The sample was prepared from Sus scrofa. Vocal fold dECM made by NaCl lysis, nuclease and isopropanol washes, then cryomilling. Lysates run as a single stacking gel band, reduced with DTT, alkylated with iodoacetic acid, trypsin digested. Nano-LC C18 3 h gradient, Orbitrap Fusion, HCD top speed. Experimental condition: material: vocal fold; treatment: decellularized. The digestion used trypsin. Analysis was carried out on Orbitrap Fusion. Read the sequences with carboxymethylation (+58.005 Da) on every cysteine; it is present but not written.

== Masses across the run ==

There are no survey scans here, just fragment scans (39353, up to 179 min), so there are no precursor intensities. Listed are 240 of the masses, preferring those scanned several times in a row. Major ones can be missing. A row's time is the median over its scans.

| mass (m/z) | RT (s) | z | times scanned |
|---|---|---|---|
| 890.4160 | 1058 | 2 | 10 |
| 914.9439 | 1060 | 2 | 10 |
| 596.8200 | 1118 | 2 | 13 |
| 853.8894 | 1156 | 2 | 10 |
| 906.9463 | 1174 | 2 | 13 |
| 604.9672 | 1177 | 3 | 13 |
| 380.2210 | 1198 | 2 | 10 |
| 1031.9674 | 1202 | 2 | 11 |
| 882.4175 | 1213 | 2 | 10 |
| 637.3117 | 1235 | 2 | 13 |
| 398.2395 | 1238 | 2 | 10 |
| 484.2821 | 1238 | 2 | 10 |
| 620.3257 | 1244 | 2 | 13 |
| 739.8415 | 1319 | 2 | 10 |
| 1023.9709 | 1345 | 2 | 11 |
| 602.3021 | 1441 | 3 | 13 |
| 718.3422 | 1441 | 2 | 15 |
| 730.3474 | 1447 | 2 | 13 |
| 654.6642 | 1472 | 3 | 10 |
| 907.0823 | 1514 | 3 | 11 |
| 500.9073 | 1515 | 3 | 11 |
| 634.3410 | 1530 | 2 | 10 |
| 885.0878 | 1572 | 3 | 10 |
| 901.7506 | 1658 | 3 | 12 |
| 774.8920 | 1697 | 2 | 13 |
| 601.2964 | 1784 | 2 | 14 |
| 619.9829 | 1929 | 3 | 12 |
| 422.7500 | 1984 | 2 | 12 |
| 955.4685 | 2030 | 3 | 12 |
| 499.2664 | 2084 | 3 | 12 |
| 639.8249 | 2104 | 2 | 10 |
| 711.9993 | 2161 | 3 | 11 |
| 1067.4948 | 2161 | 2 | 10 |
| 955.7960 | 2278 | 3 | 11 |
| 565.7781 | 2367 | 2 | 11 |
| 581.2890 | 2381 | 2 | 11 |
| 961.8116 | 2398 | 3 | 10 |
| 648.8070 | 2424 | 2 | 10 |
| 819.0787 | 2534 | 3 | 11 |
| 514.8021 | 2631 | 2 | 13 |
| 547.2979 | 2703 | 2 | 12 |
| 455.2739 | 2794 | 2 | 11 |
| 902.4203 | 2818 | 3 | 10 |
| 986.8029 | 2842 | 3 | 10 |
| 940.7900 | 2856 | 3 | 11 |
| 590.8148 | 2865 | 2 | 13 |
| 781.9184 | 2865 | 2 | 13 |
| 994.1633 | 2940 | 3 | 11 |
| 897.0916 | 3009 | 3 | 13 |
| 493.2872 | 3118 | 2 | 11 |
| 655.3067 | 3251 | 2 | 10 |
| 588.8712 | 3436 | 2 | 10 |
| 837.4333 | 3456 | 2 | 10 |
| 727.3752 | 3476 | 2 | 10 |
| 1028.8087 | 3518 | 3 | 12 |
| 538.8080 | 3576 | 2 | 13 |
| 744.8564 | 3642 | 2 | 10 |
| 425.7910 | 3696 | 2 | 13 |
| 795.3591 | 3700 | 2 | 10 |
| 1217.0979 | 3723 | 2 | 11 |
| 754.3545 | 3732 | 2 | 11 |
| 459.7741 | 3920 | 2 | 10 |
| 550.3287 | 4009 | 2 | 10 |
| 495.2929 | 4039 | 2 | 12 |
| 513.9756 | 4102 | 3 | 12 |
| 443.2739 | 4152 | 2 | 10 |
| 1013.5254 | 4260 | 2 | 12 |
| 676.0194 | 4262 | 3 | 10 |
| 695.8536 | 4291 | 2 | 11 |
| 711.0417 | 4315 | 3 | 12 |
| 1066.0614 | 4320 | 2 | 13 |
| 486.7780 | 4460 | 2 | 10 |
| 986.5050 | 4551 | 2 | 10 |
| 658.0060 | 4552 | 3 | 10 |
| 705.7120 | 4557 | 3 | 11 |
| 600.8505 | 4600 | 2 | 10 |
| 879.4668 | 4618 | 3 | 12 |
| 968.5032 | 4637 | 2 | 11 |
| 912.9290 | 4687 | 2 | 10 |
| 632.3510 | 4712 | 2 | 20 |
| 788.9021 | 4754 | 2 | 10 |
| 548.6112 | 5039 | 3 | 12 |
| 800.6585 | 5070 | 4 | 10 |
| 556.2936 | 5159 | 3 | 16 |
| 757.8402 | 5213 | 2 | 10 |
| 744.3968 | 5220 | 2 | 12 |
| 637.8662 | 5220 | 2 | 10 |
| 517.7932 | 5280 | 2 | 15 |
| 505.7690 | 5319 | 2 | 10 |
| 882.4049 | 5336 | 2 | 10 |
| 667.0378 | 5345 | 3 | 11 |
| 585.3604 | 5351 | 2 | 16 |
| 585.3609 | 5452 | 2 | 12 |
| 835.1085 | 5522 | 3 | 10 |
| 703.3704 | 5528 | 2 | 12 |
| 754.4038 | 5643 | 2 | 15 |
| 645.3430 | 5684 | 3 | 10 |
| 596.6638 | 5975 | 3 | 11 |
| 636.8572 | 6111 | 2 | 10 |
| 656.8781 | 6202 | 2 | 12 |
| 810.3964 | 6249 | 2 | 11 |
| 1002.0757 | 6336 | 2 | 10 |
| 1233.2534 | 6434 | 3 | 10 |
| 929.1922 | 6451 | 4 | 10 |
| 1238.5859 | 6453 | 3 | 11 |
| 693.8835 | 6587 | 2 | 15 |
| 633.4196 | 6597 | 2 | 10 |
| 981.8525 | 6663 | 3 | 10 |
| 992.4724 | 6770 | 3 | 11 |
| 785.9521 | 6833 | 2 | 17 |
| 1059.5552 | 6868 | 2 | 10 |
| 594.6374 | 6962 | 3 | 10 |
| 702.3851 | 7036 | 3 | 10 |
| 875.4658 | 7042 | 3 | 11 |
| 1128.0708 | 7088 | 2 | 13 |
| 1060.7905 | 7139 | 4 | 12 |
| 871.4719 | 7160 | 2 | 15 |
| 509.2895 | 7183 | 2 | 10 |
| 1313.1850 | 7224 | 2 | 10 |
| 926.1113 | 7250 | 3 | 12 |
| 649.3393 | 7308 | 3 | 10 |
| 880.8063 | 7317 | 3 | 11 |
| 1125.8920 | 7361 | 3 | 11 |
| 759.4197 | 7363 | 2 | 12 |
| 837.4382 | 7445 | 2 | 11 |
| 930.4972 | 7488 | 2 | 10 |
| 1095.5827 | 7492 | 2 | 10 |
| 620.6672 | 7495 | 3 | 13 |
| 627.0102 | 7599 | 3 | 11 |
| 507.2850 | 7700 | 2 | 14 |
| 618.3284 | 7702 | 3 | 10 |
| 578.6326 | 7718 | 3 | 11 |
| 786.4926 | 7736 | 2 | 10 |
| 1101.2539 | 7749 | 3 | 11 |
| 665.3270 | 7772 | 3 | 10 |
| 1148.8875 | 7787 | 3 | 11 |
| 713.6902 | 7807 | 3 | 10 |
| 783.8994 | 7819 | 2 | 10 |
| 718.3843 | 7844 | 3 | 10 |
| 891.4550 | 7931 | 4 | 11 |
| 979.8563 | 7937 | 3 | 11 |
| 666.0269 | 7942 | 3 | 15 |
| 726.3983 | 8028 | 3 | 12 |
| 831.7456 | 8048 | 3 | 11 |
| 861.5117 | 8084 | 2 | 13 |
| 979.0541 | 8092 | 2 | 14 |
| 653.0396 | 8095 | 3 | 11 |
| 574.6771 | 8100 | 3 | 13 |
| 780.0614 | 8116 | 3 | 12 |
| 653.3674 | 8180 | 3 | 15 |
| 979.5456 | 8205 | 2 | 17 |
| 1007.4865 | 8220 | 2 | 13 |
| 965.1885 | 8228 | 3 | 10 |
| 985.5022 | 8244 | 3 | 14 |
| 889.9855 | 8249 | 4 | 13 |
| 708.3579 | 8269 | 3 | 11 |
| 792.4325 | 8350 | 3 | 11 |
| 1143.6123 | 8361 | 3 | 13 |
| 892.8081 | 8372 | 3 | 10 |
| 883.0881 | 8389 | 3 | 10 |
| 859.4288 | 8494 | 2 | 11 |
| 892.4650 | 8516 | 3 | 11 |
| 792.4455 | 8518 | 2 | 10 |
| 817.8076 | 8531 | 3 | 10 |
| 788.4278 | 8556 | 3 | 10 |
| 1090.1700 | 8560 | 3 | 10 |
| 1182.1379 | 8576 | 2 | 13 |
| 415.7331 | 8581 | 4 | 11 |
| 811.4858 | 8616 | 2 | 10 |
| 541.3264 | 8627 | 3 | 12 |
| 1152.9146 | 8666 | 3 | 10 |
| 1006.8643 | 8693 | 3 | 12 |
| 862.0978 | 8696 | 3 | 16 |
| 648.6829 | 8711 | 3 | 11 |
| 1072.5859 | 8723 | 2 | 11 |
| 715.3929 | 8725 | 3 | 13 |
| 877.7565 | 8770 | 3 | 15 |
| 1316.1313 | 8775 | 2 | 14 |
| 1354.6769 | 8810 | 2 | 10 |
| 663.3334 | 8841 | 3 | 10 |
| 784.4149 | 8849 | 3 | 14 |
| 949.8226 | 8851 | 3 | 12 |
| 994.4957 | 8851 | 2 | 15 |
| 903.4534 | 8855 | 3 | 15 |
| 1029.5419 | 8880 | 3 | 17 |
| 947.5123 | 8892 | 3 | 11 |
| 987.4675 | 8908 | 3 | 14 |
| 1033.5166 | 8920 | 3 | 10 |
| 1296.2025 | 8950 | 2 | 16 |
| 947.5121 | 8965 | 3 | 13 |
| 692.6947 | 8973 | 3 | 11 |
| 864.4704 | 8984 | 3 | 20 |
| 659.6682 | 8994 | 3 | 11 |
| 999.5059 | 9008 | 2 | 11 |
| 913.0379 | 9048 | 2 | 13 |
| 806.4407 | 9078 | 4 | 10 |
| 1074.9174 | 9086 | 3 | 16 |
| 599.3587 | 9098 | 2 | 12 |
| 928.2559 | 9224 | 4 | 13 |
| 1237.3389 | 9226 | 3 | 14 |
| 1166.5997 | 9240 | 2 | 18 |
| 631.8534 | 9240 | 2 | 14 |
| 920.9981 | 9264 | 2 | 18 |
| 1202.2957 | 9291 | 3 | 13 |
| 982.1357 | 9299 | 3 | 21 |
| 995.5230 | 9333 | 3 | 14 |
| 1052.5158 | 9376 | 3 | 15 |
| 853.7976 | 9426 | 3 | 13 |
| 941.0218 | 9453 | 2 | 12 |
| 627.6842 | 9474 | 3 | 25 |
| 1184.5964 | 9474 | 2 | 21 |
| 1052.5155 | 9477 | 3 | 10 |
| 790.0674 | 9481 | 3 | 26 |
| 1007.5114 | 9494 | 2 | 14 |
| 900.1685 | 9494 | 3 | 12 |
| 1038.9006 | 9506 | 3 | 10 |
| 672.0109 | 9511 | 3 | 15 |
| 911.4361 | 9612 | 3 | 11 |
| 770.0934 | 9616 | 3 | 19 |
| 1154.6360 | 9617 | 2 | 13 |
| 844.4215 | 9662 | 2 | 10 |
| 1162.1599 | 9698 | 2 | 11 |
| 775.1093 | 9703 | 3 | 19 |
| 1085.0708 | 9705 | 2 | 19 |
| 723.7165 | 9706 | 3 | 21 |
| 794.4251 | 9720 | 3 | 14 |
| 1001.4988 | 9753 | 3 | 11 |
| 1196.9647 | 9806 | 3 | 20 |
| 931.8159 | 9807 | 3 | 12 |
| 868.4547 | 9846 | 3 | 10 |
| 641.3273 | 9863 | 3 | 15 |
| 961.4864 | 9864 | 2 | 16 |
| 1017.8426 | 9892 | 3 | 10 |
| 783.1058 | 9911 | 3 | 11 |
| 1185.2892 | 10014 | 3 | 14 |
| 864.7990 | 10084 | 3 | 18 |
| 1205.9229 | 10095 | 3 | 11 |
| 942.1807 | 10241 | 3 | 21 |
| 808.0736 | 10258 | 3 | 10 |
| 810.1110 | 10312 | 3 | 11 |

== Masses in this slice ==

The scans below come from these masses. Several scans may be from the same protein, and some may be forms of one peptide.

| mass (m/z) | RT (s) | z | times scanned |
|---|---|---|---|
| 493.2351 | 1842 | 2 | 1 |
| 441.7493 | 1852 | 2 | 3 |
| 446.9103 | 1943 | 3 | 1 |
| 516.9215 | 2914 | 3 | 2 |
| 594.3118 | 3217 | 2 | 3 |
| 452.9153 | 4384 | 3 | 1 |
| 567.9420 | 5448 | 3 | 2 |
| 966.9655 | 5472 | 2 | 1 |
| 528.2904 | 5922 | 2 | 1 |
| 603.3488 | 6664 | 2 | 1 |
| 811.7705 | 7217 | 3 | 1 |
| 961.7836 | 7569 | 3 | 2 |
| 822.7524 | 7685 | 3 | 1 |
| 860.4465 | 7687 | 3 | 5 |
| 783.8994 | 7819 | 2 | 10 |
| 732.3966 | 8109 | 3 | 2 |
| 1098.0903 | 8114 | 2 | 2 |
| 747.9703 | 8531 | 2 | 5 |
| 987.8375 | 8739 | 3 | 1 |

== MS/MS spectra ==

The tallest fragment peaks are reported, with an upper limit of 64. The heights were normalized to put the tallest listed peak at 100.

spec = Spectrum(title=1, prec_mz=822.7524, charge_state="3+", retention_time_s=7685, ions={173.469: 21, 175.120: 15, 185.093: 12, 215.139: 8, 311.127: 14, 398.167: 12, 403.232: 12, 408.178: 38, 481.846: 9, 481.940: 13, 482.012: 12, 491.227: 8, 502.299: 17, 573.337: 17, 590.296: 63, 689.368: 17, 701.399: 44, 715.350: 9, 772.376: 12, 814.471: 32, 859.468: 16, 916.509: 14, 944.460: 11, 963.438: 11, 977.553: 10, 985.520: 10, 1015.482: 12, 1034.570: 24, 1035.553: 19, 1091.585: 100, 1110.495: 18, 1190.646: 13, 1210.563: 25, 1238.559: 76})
Interpretation: APNDFNLKDFNVGGYIQAVLDR
Estimated confidence: 99%
Source protein: Alpha-1,4 glucan phosphorylase (A0A8D2C2H4)
Fragment matches: y1 at 175.120; b4 at 398.167; y3 at 403.232; y4 at 502.299; y5 at 573.337; y6 at 701.399; b7 at 772.376; y7 at 814.471; y8 at 977.553; b9 at 1015.482; y9 at 1034.570; y10 at 1091.585; y11 at 1190.646

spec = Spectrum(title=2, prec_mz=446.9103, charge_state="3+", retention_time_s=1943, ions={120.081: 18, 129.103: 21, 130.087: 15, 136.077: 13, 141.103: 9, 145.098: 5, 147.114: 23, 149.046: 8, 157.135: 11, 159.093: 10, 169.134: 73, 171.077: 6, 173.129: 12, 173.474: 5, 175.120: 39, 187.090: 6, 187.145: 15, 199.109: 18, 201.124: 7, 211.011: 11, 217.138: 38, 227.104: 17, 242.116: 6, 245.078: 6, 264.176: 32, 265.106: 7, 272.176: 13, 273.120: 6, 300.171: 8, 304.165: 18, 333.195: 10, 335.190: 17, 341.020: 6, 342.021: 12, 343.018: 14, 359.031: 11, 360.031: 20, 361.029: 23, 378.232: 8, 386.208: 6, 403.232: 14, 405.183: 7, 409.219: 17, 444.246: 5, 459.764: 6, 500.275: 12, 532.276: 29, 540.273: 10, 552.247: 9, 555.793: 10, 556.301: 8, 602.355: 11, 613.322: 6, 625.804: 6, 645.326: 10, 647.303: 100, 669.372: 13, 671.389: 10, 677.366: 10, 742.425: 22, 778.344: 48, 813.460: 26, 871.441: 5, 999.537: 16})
Interpretation: LPEWAAARPAEK
Estimated confidence: 99%
Source protein: Aldehyde dehydrogenase family 3 member A2 (A0A8D1AWL6)
Fragment matches: y1-H2O at 129.103; y1-NH3 at 130.087; y1 at 147.114; Imm-W at 159.093; y11 3+ at 409.219; y4 at 444.246; y9 2+ at 500.275; y10-H2O 2+ at 555.793; y11 2+ at 613.322; y6 at 671.389; y7 at 742.425; y8 at 813.460; y9 at 999.537

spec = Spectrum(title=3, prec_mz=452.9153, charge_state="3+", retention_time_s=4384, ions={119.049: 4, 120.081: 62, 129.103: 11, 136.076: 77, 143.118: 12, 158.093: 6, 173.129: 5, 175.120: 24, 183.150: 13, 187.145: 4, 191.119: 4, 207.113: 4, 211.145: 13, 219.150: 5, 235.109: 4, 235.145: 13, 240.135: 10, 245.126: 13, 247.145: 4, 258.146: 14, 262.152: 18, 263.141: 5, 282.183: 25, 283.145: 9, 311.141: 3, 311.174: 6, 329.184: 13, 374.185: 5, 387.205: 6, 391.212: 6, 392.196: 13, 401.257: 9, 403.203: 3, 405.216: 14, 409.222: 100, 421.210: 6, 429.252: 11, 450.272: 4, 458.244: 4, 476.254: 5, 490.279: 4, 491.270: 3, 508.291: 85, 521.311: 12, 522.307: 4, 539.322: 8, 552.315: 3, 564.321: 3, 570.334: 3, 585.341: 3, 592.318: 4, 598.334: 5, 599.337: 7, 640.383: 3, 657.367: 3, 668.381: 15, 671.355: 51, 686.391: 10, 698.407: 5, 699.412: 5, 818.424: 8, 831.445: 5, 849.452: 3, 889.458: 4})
Interpretation: EKPLAFYVFSR
Estimated confidence: 99%
Source protein: Aldehyde dehydrogenase family 3 member A2 (A0A8D1AWL6)
Fragment matches: Imm-F at 120.081; Imm-Y at 136.076; y1-NH3 at 158.093; y1 at 175.120; internal-PL-CO at 183.150; internal-FS-CO at 207.113; internal-PL at 211.145; internal-VF-CO at 219.150; internal-FS at 235.109; internal-YV-CO at 235.145; b2-H2O at 240.135; y2-NH3 at 245.126; internal-VF at 247.145; b2 at 258.146; y2 at 262.152; internal-YV at 263.141; internal-PLA at 282.183; internal-FY-CO at 283.145; internal-FY at 311.141; y3-H2O at 391.212; y3-NH3 at 392.196; y3 at 409.222; internal-PLAF at 429.252; b4-H2O at 450.272; y4-H2O at 490.279; y4 at 508.291; b5-H2O at 521.311; b5 at 539.322; internal-PLAFY at 592.318; b6-H2O at 668.381; y5 at 671.355; b6 at 686.391; y6 at 818.424; b7-H2O at 831.445; b7 at 849.452; y7 at 889.458

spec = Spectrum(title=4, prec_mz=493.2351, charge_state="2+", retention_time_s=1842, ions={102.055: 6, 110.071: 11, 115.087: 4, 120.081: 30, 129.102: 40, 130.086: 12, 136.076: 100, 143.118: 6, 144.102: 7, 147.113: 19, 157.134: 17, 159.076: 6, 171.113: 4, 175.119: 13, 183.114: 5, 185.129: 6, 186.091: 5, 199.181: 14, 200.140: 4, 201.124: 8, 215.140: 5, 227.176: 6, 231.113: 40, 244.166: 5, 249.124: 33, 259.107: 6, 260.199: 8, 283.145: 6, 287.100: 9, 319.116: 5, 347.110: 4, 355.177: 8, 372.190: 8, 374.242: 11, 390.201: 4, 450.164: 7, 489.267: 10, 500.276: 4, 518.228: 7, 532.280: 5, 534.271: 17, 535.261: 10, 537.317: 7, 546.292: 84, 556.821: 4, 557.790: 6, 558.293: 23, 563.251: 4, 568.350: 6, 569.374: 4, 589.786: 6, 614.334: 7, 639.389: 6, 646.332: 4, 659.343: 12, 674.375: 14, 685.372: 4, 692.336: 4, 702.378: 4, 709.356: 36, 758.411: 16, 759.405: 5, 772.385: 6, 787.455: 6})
Interpretation: EFYGDNIK
Estimated confidence: 99%
Source protein: Aldehyde dehydrogenase family 3 member A2 (A0A8D1AWL6)
Fragment matches: a1 at 102.055; Imm-F at 120.081; y1-H2O at 129.102; y1-NH3 at 130.086; Imm-Y at 136.076; y1 at 147.113; a2 at 249.124; b2-H2O at 259.107; y2 at 260.199; internal-GDN at 287.100; y6 2+ at 355.177; y3 at 374.242; internal-YGDN at 450.164; y4 at 489.267; y5 at 546.292; y6-NH3 at 692.336; y6 at 709.356

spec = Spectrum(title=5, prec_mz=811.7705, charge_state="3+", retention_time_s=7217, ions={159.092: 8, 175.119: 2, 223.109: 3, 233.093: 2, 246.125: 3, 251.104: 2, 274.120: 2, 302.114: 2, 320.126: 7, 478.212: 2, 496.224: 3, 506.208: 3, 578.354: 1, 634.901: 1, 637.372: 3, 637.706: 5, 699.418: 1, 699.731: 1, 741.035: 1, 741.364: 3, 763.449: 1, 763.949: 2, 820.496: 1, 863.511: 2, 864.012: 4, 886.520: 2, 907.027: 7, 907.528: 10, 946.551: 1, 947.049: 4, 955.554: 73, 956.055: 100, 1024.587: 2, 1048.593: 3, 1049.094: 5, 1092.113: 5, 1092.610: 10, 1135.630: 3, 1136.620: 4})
Interpretation: YSSWPSSLQELLRPTFPGVIR
Estimated confidence: 99%
Source protein: UDP-glucose ceramide glucosyltransferase-like 1 (UGGT1, A0A4X1VSC0)
Fragment matches: Imm-W at 159.092; y1 at 175.119; a2 at 223.109; b2-H2O at 233.093; internal-SW-CO at 246.125; b2 at 251.104; internal-SW at 274.120; b3-H2O at 320.126; b4-H2O at 506.208; y10 2+ at 578.354; y11 2+ at 634.901; y12 2+ at 699.418; y13 2+ at 763.449; y13 2+ M+1 at 763.949; y15 2+ at 863.511; y15 2+ M+1 at 864.012; y8 at 886.520; y16 2+ at 907.027; y16 2+ M+1 at 907.528; y17-H2O 2+ at 946.551; y17-NH3 2+ at 947.049; y17 2+ at 955.554; y17 2+ M+1 at 956.055; y18 2+ at 1048.593; y18 2+ M+1 at 1049.094; y19 2+ at 1092.113; y19 2+ M+1 at 1092.610; y20 2+ at 1135.630

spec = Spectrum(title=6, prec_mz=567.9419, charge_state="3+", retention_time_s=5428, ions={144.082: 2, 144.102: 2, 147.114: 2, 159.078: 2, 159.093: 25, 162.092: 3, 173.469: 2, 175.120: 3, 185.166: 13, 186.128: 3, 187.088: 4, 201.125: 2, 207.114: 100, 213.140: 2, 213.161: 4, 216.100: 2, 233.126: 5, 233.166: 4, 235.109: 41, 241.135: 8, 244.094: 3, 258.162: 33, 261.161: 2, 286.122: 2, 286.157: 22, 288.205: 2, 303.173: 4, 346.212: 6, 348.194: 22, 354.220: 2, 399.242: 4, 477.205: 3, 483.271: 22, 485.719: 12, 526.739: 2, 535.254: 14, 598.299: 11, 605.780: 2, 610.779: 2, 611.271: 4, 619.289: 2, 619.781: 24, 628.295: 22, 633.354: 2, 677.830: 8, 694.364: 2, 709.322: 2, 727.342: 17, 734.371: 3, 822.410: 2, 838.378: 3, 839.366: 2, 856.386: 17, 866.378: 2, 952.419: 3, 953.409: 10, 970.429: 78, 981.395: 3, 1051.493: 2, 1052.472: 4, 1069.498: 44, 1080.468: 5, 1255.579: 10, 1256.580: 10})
Interpretation: none found

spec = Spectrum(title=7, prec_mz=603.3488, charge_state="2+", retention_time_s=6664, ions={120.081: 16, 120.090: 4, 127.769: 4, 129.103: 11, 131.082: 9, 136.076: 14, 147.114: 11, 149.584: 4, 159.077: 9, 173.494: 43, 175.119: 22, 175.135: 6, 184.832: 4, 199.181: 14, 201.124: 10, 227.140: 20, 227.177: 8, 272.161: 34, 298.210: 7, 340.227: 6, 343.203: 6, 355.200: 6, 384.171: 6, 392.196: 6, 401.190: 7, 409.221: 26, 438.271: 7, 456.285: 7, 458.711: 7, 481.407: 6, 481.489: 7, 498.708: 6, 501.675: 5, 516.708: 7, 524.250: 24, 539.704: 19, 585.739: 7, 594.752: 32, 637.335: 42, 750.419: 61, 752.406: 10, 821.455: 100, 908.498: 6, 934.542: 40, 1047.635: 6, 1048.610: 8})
Interpretation: SALLALLDAYR
Estimated confidence: 99%
Source protein: UMP-CMP kinase 2, mitochondrial (A0A8D0XZG1)
Fragment matches: a2 at 131.082; Imm-Y at 136.076; b2 at 159.077; y1 at 175.119; internal-LL-CO at 199.181; internal-LL at 227.177; b3 at 272.161; y3-NH3 at 392.196; y3 at 409.221; b5-H2O at 438.271; b5 at 456.285; y4 at 524.250; y5 at 637.335; y6 at 750.419; y7 at 821.455; y8 at 934.542; y9 at 1047.635

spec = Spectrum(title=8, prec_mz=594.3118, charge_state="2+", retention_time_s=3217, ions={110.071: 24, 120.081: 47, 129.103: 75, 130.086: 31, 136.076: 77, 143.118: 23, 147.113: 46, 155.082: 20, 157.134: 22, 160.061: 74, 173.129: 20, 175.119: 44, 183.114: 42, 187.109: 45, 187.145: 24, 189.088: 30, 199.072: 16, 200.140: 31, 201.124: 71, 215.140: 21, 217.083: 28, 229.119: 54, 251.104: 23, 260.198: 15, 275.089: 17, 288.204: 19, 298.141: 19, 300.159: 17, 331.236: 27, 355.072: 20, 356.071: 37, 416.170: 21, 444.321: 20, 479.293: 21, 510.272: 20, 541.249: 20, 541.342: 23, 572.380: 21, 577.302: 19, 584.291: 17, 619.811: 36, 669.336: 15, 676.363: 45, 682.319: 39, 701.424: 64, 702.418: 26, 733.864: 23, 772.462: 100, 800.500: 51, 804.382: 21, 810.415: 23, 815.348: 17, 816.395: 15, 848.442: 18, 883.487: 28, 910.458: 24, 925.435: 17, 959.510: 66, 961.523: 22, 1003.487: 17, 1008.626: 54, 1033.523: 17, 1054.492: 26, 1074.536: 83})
Interpretation: not identified

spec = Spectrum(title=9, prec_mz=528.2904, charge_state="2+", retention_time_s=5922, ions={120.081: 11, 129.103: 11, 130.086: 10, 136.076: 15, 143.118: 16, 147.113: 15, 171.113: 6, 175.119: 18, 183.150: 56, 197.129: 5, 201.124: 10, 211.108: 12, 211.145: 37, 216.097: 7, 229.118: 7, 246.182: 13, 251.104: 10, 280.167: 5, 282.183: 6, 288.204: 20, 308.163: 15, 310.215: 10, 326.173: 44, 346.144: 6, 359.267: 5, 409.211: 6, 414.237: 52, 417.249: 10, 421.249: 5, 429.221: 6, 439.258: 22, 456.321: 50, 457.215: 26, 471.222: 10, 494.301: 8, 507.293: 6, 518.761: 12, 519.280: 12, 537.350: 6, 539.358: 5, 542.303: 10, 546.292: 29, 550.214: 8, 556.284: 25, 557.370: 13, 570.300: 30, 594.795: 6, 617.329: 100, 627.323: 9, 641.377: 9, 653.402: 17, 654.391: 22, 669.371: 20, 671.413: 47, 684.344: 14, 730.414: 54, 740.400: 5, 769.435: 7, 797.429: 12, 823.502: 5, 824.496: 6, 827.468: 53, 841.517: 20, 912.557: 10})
Interpretation: (fo)-LSPLAEELR
Estimated confidence: 80%
Close rivals: LS(fo)PLAEELR (10%)
The site of the modification is ambiguous.
Source protein: Apolipoprotein A-I (APOA1, P18648)
Fragment matches for the first candidate: y1 at 175.119; internal-PL-CO at 183.150; a2 at 201.124; b2-H2O at 211.108; internal-PL at 211.145; b2 at 229.118; internal-PLA at 282.183; y2 at 288.204; b3-H2O at 308.163; b3 at 326.173; y7 2+ at 414.237; y3 at 417.249; b4-H2O at 421.249; b4 at 439.258; y4 at 546.292; y5 at 617.329; y6 at 730.414; y7 at 827.468

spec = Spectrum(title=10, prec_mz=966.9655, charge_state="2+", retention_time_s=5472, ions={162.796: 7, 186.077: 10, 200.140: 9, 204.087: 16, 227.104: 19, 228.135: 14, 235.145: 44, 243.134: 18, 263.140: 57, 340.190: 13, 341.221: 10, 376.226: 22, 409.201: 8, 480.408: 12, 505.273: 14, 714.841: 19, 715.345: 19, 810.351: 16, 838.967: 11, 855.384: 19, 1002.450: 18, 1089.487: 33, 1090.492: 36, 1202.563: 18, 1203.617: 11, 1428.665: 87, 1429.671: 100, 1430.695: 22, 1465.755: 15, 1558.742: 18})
Interpretation: YVLEPEISFSSDNSFAK
Estimated confidence: 90%
Source protein: UDP-glucose ceramide glucosyltransferase-like 1 (UGGT1, A0A4X1VSC0)
Fragment matches: y2-H2O at 200.140; internal-EP at 227.104; a2 at 235.145; internal-LE at 243.134; b2 at 263.140; internal-LEP at 340.190; b3 at 376.226; b4 at 505.273; y13 2+ at 714.841; y13 2+ M+1 at 715.345; y8 at 855.384; y9 at 1002.450; y10 at 1089.487; y10 M+1 at 1090.492; y11 at 1202.563; y13 at 1428.665; y13 M+1 at 1429.671

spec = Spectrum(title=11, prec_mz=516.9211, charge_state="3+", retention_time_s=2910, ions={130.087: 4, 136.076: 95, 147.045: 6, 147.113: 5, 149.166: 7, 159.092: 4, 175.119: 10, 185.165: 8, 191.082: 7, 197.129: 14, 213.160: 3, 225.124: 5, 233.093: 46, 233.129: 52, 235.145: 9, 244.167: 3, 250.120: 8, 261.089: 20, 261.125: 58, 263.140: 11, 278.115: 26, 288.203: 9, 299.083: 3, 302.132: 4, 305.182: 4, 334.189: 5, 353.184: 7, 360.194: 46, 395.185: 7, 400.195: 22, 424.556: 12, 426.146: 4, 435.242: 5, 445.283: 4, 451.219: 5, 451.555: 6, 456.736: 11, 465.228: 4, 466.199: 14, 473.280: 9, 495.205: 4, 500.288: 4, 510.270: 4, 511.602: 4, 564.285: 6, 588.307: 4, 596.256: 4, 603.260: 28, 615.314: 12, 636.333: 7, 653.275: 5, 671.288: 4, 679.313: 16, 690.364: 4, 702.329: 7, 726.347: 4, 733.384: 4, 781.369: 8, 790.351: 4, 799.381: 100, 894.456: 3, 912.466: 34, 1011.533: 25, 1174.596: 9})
Interpretation: YNPYVLPVHCTGK
Estimated confidence: 99%
Source protein: Sodium/potassium-transporting ATPase subunit beta-1 (ATP1B1, P05027)
Fragment matches: y1-NH3 at 130.087; Imm-Y at 136.076; y1 at 147.113; internal-VL-CO at 185.165; internal-PV at 197.129; internal-VL at 213.160; internal-PY-CO at 233.129; internal-YV-CO at 235.145; a2 at 250.120; b2-NH3 at 261.089; internal-PY at 261.125; internal-YV at 263.140; b2 at 278.115; internal-HC at 299.083; y5 2+ at 302.132; y3 at 305.182; internal-PVH at 334.189; internal-PYV at 360.194; y7 2+ at 400.195; y11 3+ at 424.556; y8 2+ at 456.736; y4 at 466.199; internal-PYVL at 473.280; internal-PVHC at 495.205; internal-PVHCT at 596.256; y5 at 603.260; y11 2+ at 636.333; internal-PVHCTG at 653.275; y6 at 702.329; y7-H2O at 781.369; y7 at 799.381; y8-H2O at 894.456; y8 at 912.466; y9 at 1011.533; y10 at 1174.596

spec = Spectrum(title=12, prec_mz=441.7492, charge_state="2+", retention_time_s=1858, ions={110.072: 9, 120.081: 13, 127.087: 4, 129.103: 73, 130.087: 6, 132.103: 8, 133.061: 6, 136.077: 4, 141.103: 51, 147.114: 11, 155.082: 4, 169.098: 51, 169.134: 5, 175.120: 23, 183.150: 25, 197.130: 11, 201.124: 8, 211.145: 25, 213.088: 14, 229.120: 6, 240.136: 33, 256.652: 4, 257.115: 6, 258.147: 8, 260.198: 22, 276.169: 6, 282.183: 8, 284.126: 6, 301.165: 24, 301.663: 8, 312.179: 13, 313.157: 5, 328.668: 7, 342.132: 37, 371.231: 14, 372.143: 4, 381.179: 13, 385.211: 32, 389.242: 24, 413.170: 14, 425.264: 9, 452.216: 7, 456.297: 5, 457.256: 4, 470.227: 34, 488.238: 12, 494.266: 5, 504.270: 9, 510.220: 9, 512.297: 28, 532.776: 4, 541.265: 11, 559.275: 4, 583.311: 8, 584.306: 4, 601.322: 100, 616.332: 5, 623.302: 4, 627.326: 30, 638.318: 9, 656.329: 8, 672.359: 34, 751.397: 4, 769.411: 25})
Interpretation: LPAPDEKI
Estimated confidence: 99%
Source protein: Alpha-1,4 glucan phosphorylase (A0A8D2C2H4)
Fragment matches: y1 at 132.103; a2 at 183.150; b2 at 211.145; y2 at 260.198; b3 at 282.183; internal-APD at 284.126; y5 2+ at 301.165; internal-PDE at 342.132; y3-H2O at 371.231; internal-PAPD at 381.179; y7 2+ at 385.211; y3 at 389.242; internal-APDE at 413.170; internal-PDEK at 470.227; b5 at 494.266; y4 at 504.270; internal-PAPDE at 510.220; y5-H2O at 583.311; y5 at 601.322; b6 at 623.302; internal-PAPDEK at 638.318; y6 at 672.359; b7 at 751.397; y7 at 769.411

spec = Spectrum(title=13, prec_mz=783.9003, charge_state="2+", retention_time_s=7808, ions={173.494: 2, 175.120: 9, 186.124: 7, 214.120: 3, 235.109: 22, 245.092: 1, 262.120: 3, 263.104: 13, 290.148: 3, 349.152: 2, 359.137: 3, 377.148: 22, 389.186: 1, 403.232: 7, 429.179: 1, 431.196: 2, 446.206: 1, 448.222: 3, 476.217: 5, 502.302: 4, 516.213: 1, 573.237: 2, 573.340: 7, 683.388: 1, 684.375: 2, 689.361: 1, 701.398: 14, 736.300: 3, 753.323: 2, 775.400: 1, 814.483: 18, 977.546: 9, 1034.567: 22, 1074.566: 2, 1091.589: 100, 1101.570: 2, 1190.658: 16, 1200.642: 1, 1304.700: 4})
Compared with scan 1, this peptide measures about 899.45 Da lighter. The peaks in common include scan 1's y4, y5, y6, y7, y8, y9, y10 and y11.
Interpretation: DFNVGGYIQAVLDR
Estimated confidence: 99%
Source protein: Alpha-1,4 glucan phosphorylase (A0A8D2C2H4)
Fragment matches: y1 at 175.120; internal-NV-CO at 186.124; internal-NV at 214.120; a2 at 235.109; b2-H2O at 245.092; internal-FN at 262.120; b2 at 263.104; y2 at 290.148; a3 at 349.152; b3-H2O at 359.137; b3 at 377.148; y3 at 403.232; a4 at 448.222; b4 at 476.217; y4 at 502.302; b5-NH3 at 516.213; b6-NH3 at 573.237; y5 at 573.340; y6-H2O at 683.388; y6-NH3 at 684.375; y6 at 701.398; b7-NH3 at 736.300; b7 at 753.323; y7 at 814.483; y8 at 977.546; y9 at 1034.567; y10-NH3 at 1074.566; y10 at 1091.589; y11 at 1190.658; y12 at 1304.700

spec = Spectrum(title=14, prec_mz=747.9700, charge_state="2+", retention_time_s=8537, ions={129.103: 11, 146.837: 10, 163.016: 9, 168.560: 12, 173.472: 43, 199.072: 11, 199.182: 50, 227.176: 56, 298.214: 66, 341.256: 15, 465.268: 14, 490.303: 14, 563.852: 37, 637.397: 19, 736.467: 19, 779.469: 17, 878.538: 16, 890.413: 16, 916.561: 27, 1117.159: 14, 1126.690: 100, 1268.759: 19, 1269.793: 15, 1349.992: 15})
Interpretation: ILAAPIELALVIMK
Estimated confidence: 90%
Source protein: UDP-glucose ceramide glucosyltransferase-like 1 (UGGT1, A0A4X1VSC0)
Fragment matches: y1-H2O at 129.103; a2 at 199.182; b2 at 227.176; b3 at 298.214; y4 at 490.303; y10 2+ at 563.852; internal-PIELAL at 637.397; y8 at 916.561; y10 at 1126.690; y12 at 1268.759

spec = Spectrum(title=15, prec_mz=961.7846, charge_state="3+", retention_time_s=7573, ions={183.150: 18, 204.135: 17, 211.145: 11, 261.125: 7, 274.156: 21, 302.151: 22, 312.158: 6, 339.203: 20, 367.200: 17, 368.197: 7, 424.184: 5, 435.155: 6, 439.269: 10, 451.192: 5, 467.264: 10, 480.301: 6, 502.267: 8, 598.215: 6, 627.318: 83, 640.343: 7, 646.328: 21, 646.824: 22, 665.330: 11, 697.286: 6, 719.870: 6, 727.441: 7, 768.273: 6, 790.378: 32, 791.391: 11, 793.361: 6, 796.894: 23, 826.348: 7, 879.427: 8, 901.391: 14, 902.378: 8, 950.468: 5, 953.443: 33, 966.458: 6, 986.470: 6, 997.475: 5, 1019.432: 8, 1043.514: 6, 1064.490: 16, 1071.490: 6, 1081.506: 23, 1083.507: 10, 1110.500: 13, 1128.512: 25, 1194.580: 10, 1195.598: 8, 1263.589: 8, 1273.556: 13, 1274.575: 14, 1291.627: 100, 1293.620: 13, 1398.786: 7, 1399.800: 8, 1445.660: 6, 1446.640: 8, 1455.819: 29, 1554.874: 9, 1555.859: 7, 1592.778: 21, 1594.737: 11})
Interpretation: VGTM(ox)EYFGLGGYPGFPLQYYPYYGK
Estimated confidence: 99%
Source protein: Sodium/potassium-transporting ATPase subunit beta-1 (ATP1B1, P05027)
Fragment matches: internal-PL-CO at 183.150; y2 at 204.135; internal-PL at 211.145; internal-YP at 261.125; internal-PGF at 302.151; internal-PLQ at 339.203; y3 at 367.200; internal-GTM(ox)E at 435.155; internal-PLQY at 502.267; y5 at 627.318; y10 2+ at 646.328; internal-PLQYY at 665.330; b6 at 697.286; y11 2+ at 719.870; y6 at 790.378; y13 2+ at 796.894; b7-H2O at 826.348; b8 at 901.391; b9-CH4SO at 950.468; y7 at 953.443; y8-NH3 at 1064.490; b10 at 1071.490; y8 at 1081.506; b11-H2O at 1110.500; b11 at 1128.512; y9 at 1194.580; b12-H2O at 1273.556; y10 at 1291.627; b14 at 1445.660; y13 at 1592.778

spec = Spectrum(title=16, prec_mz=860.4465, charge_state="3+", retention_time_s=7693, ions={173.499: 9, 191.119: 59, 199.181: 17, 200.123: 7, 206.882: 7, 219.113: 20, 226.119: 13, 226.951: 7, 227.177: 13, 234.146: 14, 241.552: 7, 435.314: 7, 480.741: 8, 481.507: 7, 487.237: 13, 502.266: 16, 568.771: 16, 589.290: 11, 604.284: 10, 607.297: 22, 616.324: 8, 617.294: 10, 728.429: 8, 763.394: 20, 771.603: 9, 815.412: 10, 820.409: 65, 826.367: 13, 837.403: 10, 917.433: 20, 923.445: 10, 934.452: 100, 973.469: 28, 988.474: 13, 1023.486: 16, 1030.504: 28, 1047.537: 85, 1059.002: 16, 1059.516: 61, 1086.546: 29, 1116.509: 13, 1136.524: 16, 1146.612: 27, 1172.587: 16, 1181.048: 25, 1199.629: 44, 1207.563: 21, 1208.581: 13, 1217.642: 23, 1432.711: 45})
Interpretation: LLPQYLDQDLYAVINGGVEETTK
Estimated confidence: 99%
Source protein: Aldehyde dehydrogenase family 3 member A2 (A0A8D1AWL6)
Fragment matches: a2 at 199.181; internal-PQ at 226.119; b2 at 227.177; internal-LPQY at 502.266; y5-H2O at 589.290; y5 at 607.297; internal-PQYLD at 617.294; y7 at 763.394; y8 at 820.409; y9-NH3 at 917.433; y9 at 934.452; y10-NH3 at 1030.504; y10 at 1047.537; b9 at 1086.546; y11 at 1146.612; b10 at 1199.629; y12 at 1217.642

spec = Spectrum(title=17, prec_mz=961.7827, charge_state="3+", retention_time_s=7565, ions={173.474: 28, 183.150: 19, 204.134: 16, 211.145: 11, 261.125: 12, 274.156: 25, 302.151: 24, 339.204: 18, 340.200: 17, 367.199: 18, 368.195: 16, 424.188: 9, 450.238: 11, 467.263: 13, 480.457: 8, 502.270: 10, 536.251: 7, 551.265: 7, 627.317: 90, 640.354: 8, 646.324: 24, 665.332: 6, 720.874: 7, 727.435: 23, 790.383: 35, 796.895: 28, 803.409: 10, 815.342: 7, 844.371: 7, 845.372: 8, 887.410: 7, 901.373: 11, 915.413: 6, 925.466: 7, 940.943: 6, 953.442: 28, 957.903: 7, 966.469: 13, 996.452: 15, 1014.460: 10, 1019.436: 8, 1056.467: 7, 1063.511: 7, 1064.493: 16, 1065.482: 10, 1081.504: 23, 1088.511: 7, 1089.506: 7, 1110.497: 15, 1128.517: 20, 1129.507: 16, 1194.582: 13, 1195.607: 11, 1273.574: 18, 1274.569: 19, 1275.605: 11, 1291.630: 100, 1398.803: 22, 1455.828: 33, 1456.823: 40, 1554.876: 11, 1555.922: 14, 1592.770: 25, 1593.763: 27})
Same precursor as scan 15 and at about the same time. The peaks in common include that scan's y6, y7, y8, y9, y10, y10 2+, y13 and y13 2+.
Interpretation: VGTM(ox)EYFGLGGYPGFPLQYYPYYGK
Estimated confidence: 99%
Source protein: Sodium/potassium-transporting ATPase subunit beta-1 (ATP1B1, P05027)
Fragment matches: internal-PL-CO at 183.150; y2 at 204.134; internal-PL at 211.145; internal-YP at 261.125; internal-PGF at 302.151; internal-PLQ at 339.204; y3 at 367.199; internal-YYP at 424.188; internal-PLQY at 502.270; y5 at 627.317; y10 2+ at 646.324; internal-PLQYY at 665.332; y6 at 790.383; y13 2+ at 796.895; b7 at 844.371; b8 at 901.373; y7 at 953.442; b9-H2O at 996.452; b9 at 1014.460; y8-NH3 at 1064.493; y8 at 1081.504; b11-H2O at 1110.497; b11 at 1128.517; y9 at 1194.582; b12-H2O at 1273.574; b12-H2O M+1 at 1274.569; y10 at 1291.630; y13 at 1592.770; y13 M+1 at 1593.763

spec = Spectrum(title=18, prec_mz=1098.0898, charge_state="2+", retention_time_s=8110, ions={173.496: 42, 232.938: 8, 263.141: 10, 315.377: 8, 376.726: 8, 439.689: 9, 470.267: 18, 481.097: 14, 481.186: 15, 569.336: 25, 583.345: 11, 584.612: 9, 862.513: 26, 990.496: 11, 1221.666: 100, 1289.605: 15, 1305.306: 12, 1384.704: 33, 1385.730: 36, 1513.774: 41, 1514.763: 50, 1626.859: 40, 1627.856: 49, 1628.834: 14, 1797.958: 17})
Interpretation: VPTTGIIEYPFDLQSVIFR
Estimated confidence: 90%
Source protein: Guanine nucleotide-binding protein G(q) subunit alpha (GNAQ, Q2PKF4)
Fragment matches: b6 at 569.336; internal-PTTGII at 583.345; y7 at 862.513; y10 at 1221.666; y11 at 1384.704; y12 at 1513.774; y13 at 1626.859; y13 M+1 at 1627.856

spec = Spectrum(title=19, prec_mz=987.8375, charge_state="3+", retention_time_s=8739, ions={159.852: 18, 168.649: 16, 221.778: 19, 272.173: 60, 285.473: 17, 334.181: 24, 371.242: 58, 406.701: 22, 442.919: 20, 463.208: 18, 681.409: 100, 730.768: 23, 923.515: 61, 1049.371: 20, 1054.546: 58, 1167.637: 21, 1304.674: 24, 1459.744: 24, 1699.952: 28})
Interpretation: AVYLGELSLDQDVVEYIMNQPNVVPR
Estimated confidence: 90%
Source protein: UDP-glucose ceramide glucosyltransferase-like 1 (UGGT1, A0A4X1VSC0)
Fragment matches: y2 at 272.173; b3 at 334.181; y3 at 371.242; y6 at 681.409; y8 at 923.515; y9 at 1054.546; y10 at 1167.637; y12 at 1459.744

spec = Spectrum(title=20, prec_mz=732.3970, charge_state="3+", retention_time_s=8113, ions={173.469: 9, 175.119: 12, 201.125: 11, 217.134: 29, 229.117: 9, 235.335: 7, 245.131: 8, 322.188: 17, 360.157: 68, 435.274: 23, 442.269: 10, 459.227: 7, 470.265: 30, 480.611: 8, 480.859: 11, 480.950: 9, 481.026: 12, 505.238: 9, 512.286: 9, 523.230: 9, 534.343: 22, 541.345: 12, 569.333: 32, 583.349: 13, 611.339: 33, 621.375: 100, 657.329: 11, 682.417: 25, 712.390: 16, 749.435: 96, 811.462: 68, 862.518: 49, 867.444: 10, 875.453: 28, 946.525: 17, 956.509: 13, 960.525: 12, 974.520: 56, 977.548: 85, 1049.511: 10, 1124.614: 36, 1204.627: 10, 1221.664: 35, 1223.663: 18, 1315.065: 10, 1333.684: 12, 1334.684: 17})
Same neutral mass as scan 18, at another charge and at about the same time. Shared peaks include that scan's b6, y7 and y10.
Interpretation: VPTTGIIEYPFDLQSVIFR
Estimated confidence: 99%
Source protein: Guanine nucleotide-binding protein G(q) subunit alpha (GNAQ, Q2PKF4)
Fragment matches: y1 at 175.119; internal-PF-CO at 217.134; internal-PF at 245.131; y2 at 322.188; internal-PFD at 360.157; y3 at 435.274; internal-PTTGI at 470.265; y4 at 534.343; b6 at 569.333; internal-PTTGII at 583.349; y10 2+ at 611.339; y5 at 621.375; b7 at 682.417; y6 at 749.435; b8 at 811.462; y7 at 862.518; a9 at 946.525; b9-H2O at 956.509; y8-NH3 at 960.525; b9 at 974.520; y8 at 977.548; y9 at 1124.614; y10 at 1221.664; b12 at 1333.684; b12 M+1 at 1334.684

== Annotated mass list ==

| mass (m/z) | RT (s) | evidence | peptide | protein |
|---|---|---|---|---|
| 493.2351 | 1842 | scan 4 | EFYGDNIK | Aldehyde dehydrogenase family 3 member A2 (A0A8D1AWL6) |
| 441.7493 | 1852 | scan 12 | LPAPDEKI | Alpha-1,4 glucan phosphorylase (A0A8D2C2H4) |
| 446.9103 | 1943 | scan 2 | LPEWAAARPAEK | Aldehyde dehydrogenase family 3 member A2 (A0A8D1AWL6) |
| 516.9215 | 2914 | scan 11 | YNPYVLPVHCTGK | ATP1B1 |
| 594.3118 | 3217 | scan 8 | unassigned | - |
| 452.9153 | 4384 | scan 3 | EKPLAFYVFSR | Aldehyde dehydrogenase family 3 member A2 (A0A8D1AWL6) |
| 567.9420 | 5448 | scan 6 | unassigned | - |
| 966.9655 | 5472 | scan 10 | YVLEPEISFSSDNSFAK | UGGT1 |
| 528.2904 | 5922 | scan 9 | (fo)-LSPLAEELR (site uncertain) | APOA1 |
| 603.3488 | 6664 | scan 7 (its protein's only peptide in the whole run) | SALLALLDAYR | UMP-CMP kinase 2, mitochondrial (A0A8D0XZG1) (rests on one peptide) |
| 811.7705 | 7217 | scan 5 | YSSWPSSLQELLRPTFPGVIR | UGGT1 |
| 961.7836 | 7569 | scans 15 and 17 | VGTM(ox)EYFGLGGYPGFPLQYYPYYGK | ATP1B1 |
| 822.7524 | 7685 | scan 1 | APNDFNLKDFNVGGYIQAVLDR | Alpha-1,4 glucan phosphorylase (A0A8D2C2H4) |
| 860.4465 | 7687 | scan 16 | LLPQYLDQDLYAVINGGVEETTK | Aldehyde dehydrogenase family 3 member A2 (A0A8D1AWL6) |
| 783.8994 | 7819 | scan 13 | DFNVGGYIQAVLDR | Alpha-1,4 glucan phosphorylase (A0A8D2C2H4) |
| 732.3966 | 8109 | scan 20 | VPTTGIIEYPFDLQSVIFR | GNAQ |
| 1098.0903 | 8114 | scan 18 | VPTTGIIEYPFDLQSVIFR | GNAQ |
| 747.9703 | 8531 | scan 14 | ILAAPIELALVIMK | UGGT1 |
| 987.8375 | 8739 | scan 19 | AVYLGELSLDQDVVEYIMNQPNVVPR | UGGT1 |

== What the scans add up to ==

- Scans 1, 12 and 13: 3 peptides of Alpha-1,4 glucan phosphorylase (A0A8D2C2H4). These scans cover residues 776-797 and 1362-1369 of its 1369 residues.
- Scans 2, 3, 4 and 16: 4 peptides of Aldehyde dehydrogenase family 3 member A2 (A0A8D1AWL6). These scans cover residues 152-163, 227-249, 344-351 and 433-443 of its 578 residues.
- Scans 5, 10, 14 and 19: 4 peptides of UDP-glucose ceramide glucosyltransferase-like 1 (UGGT1, A0A4X1VSC0). These scans cover residues 334-347, 470-490, 669-694 and 1039-1055 of its 1573 residues.
- Scans 11, 15 and 17: 2 peptides of Sodium/potassium-transporting ATPase subunit beta-1 (ATP1B1, P05027). These scans cover residues 204-216 and 224-248 of its 303 residues.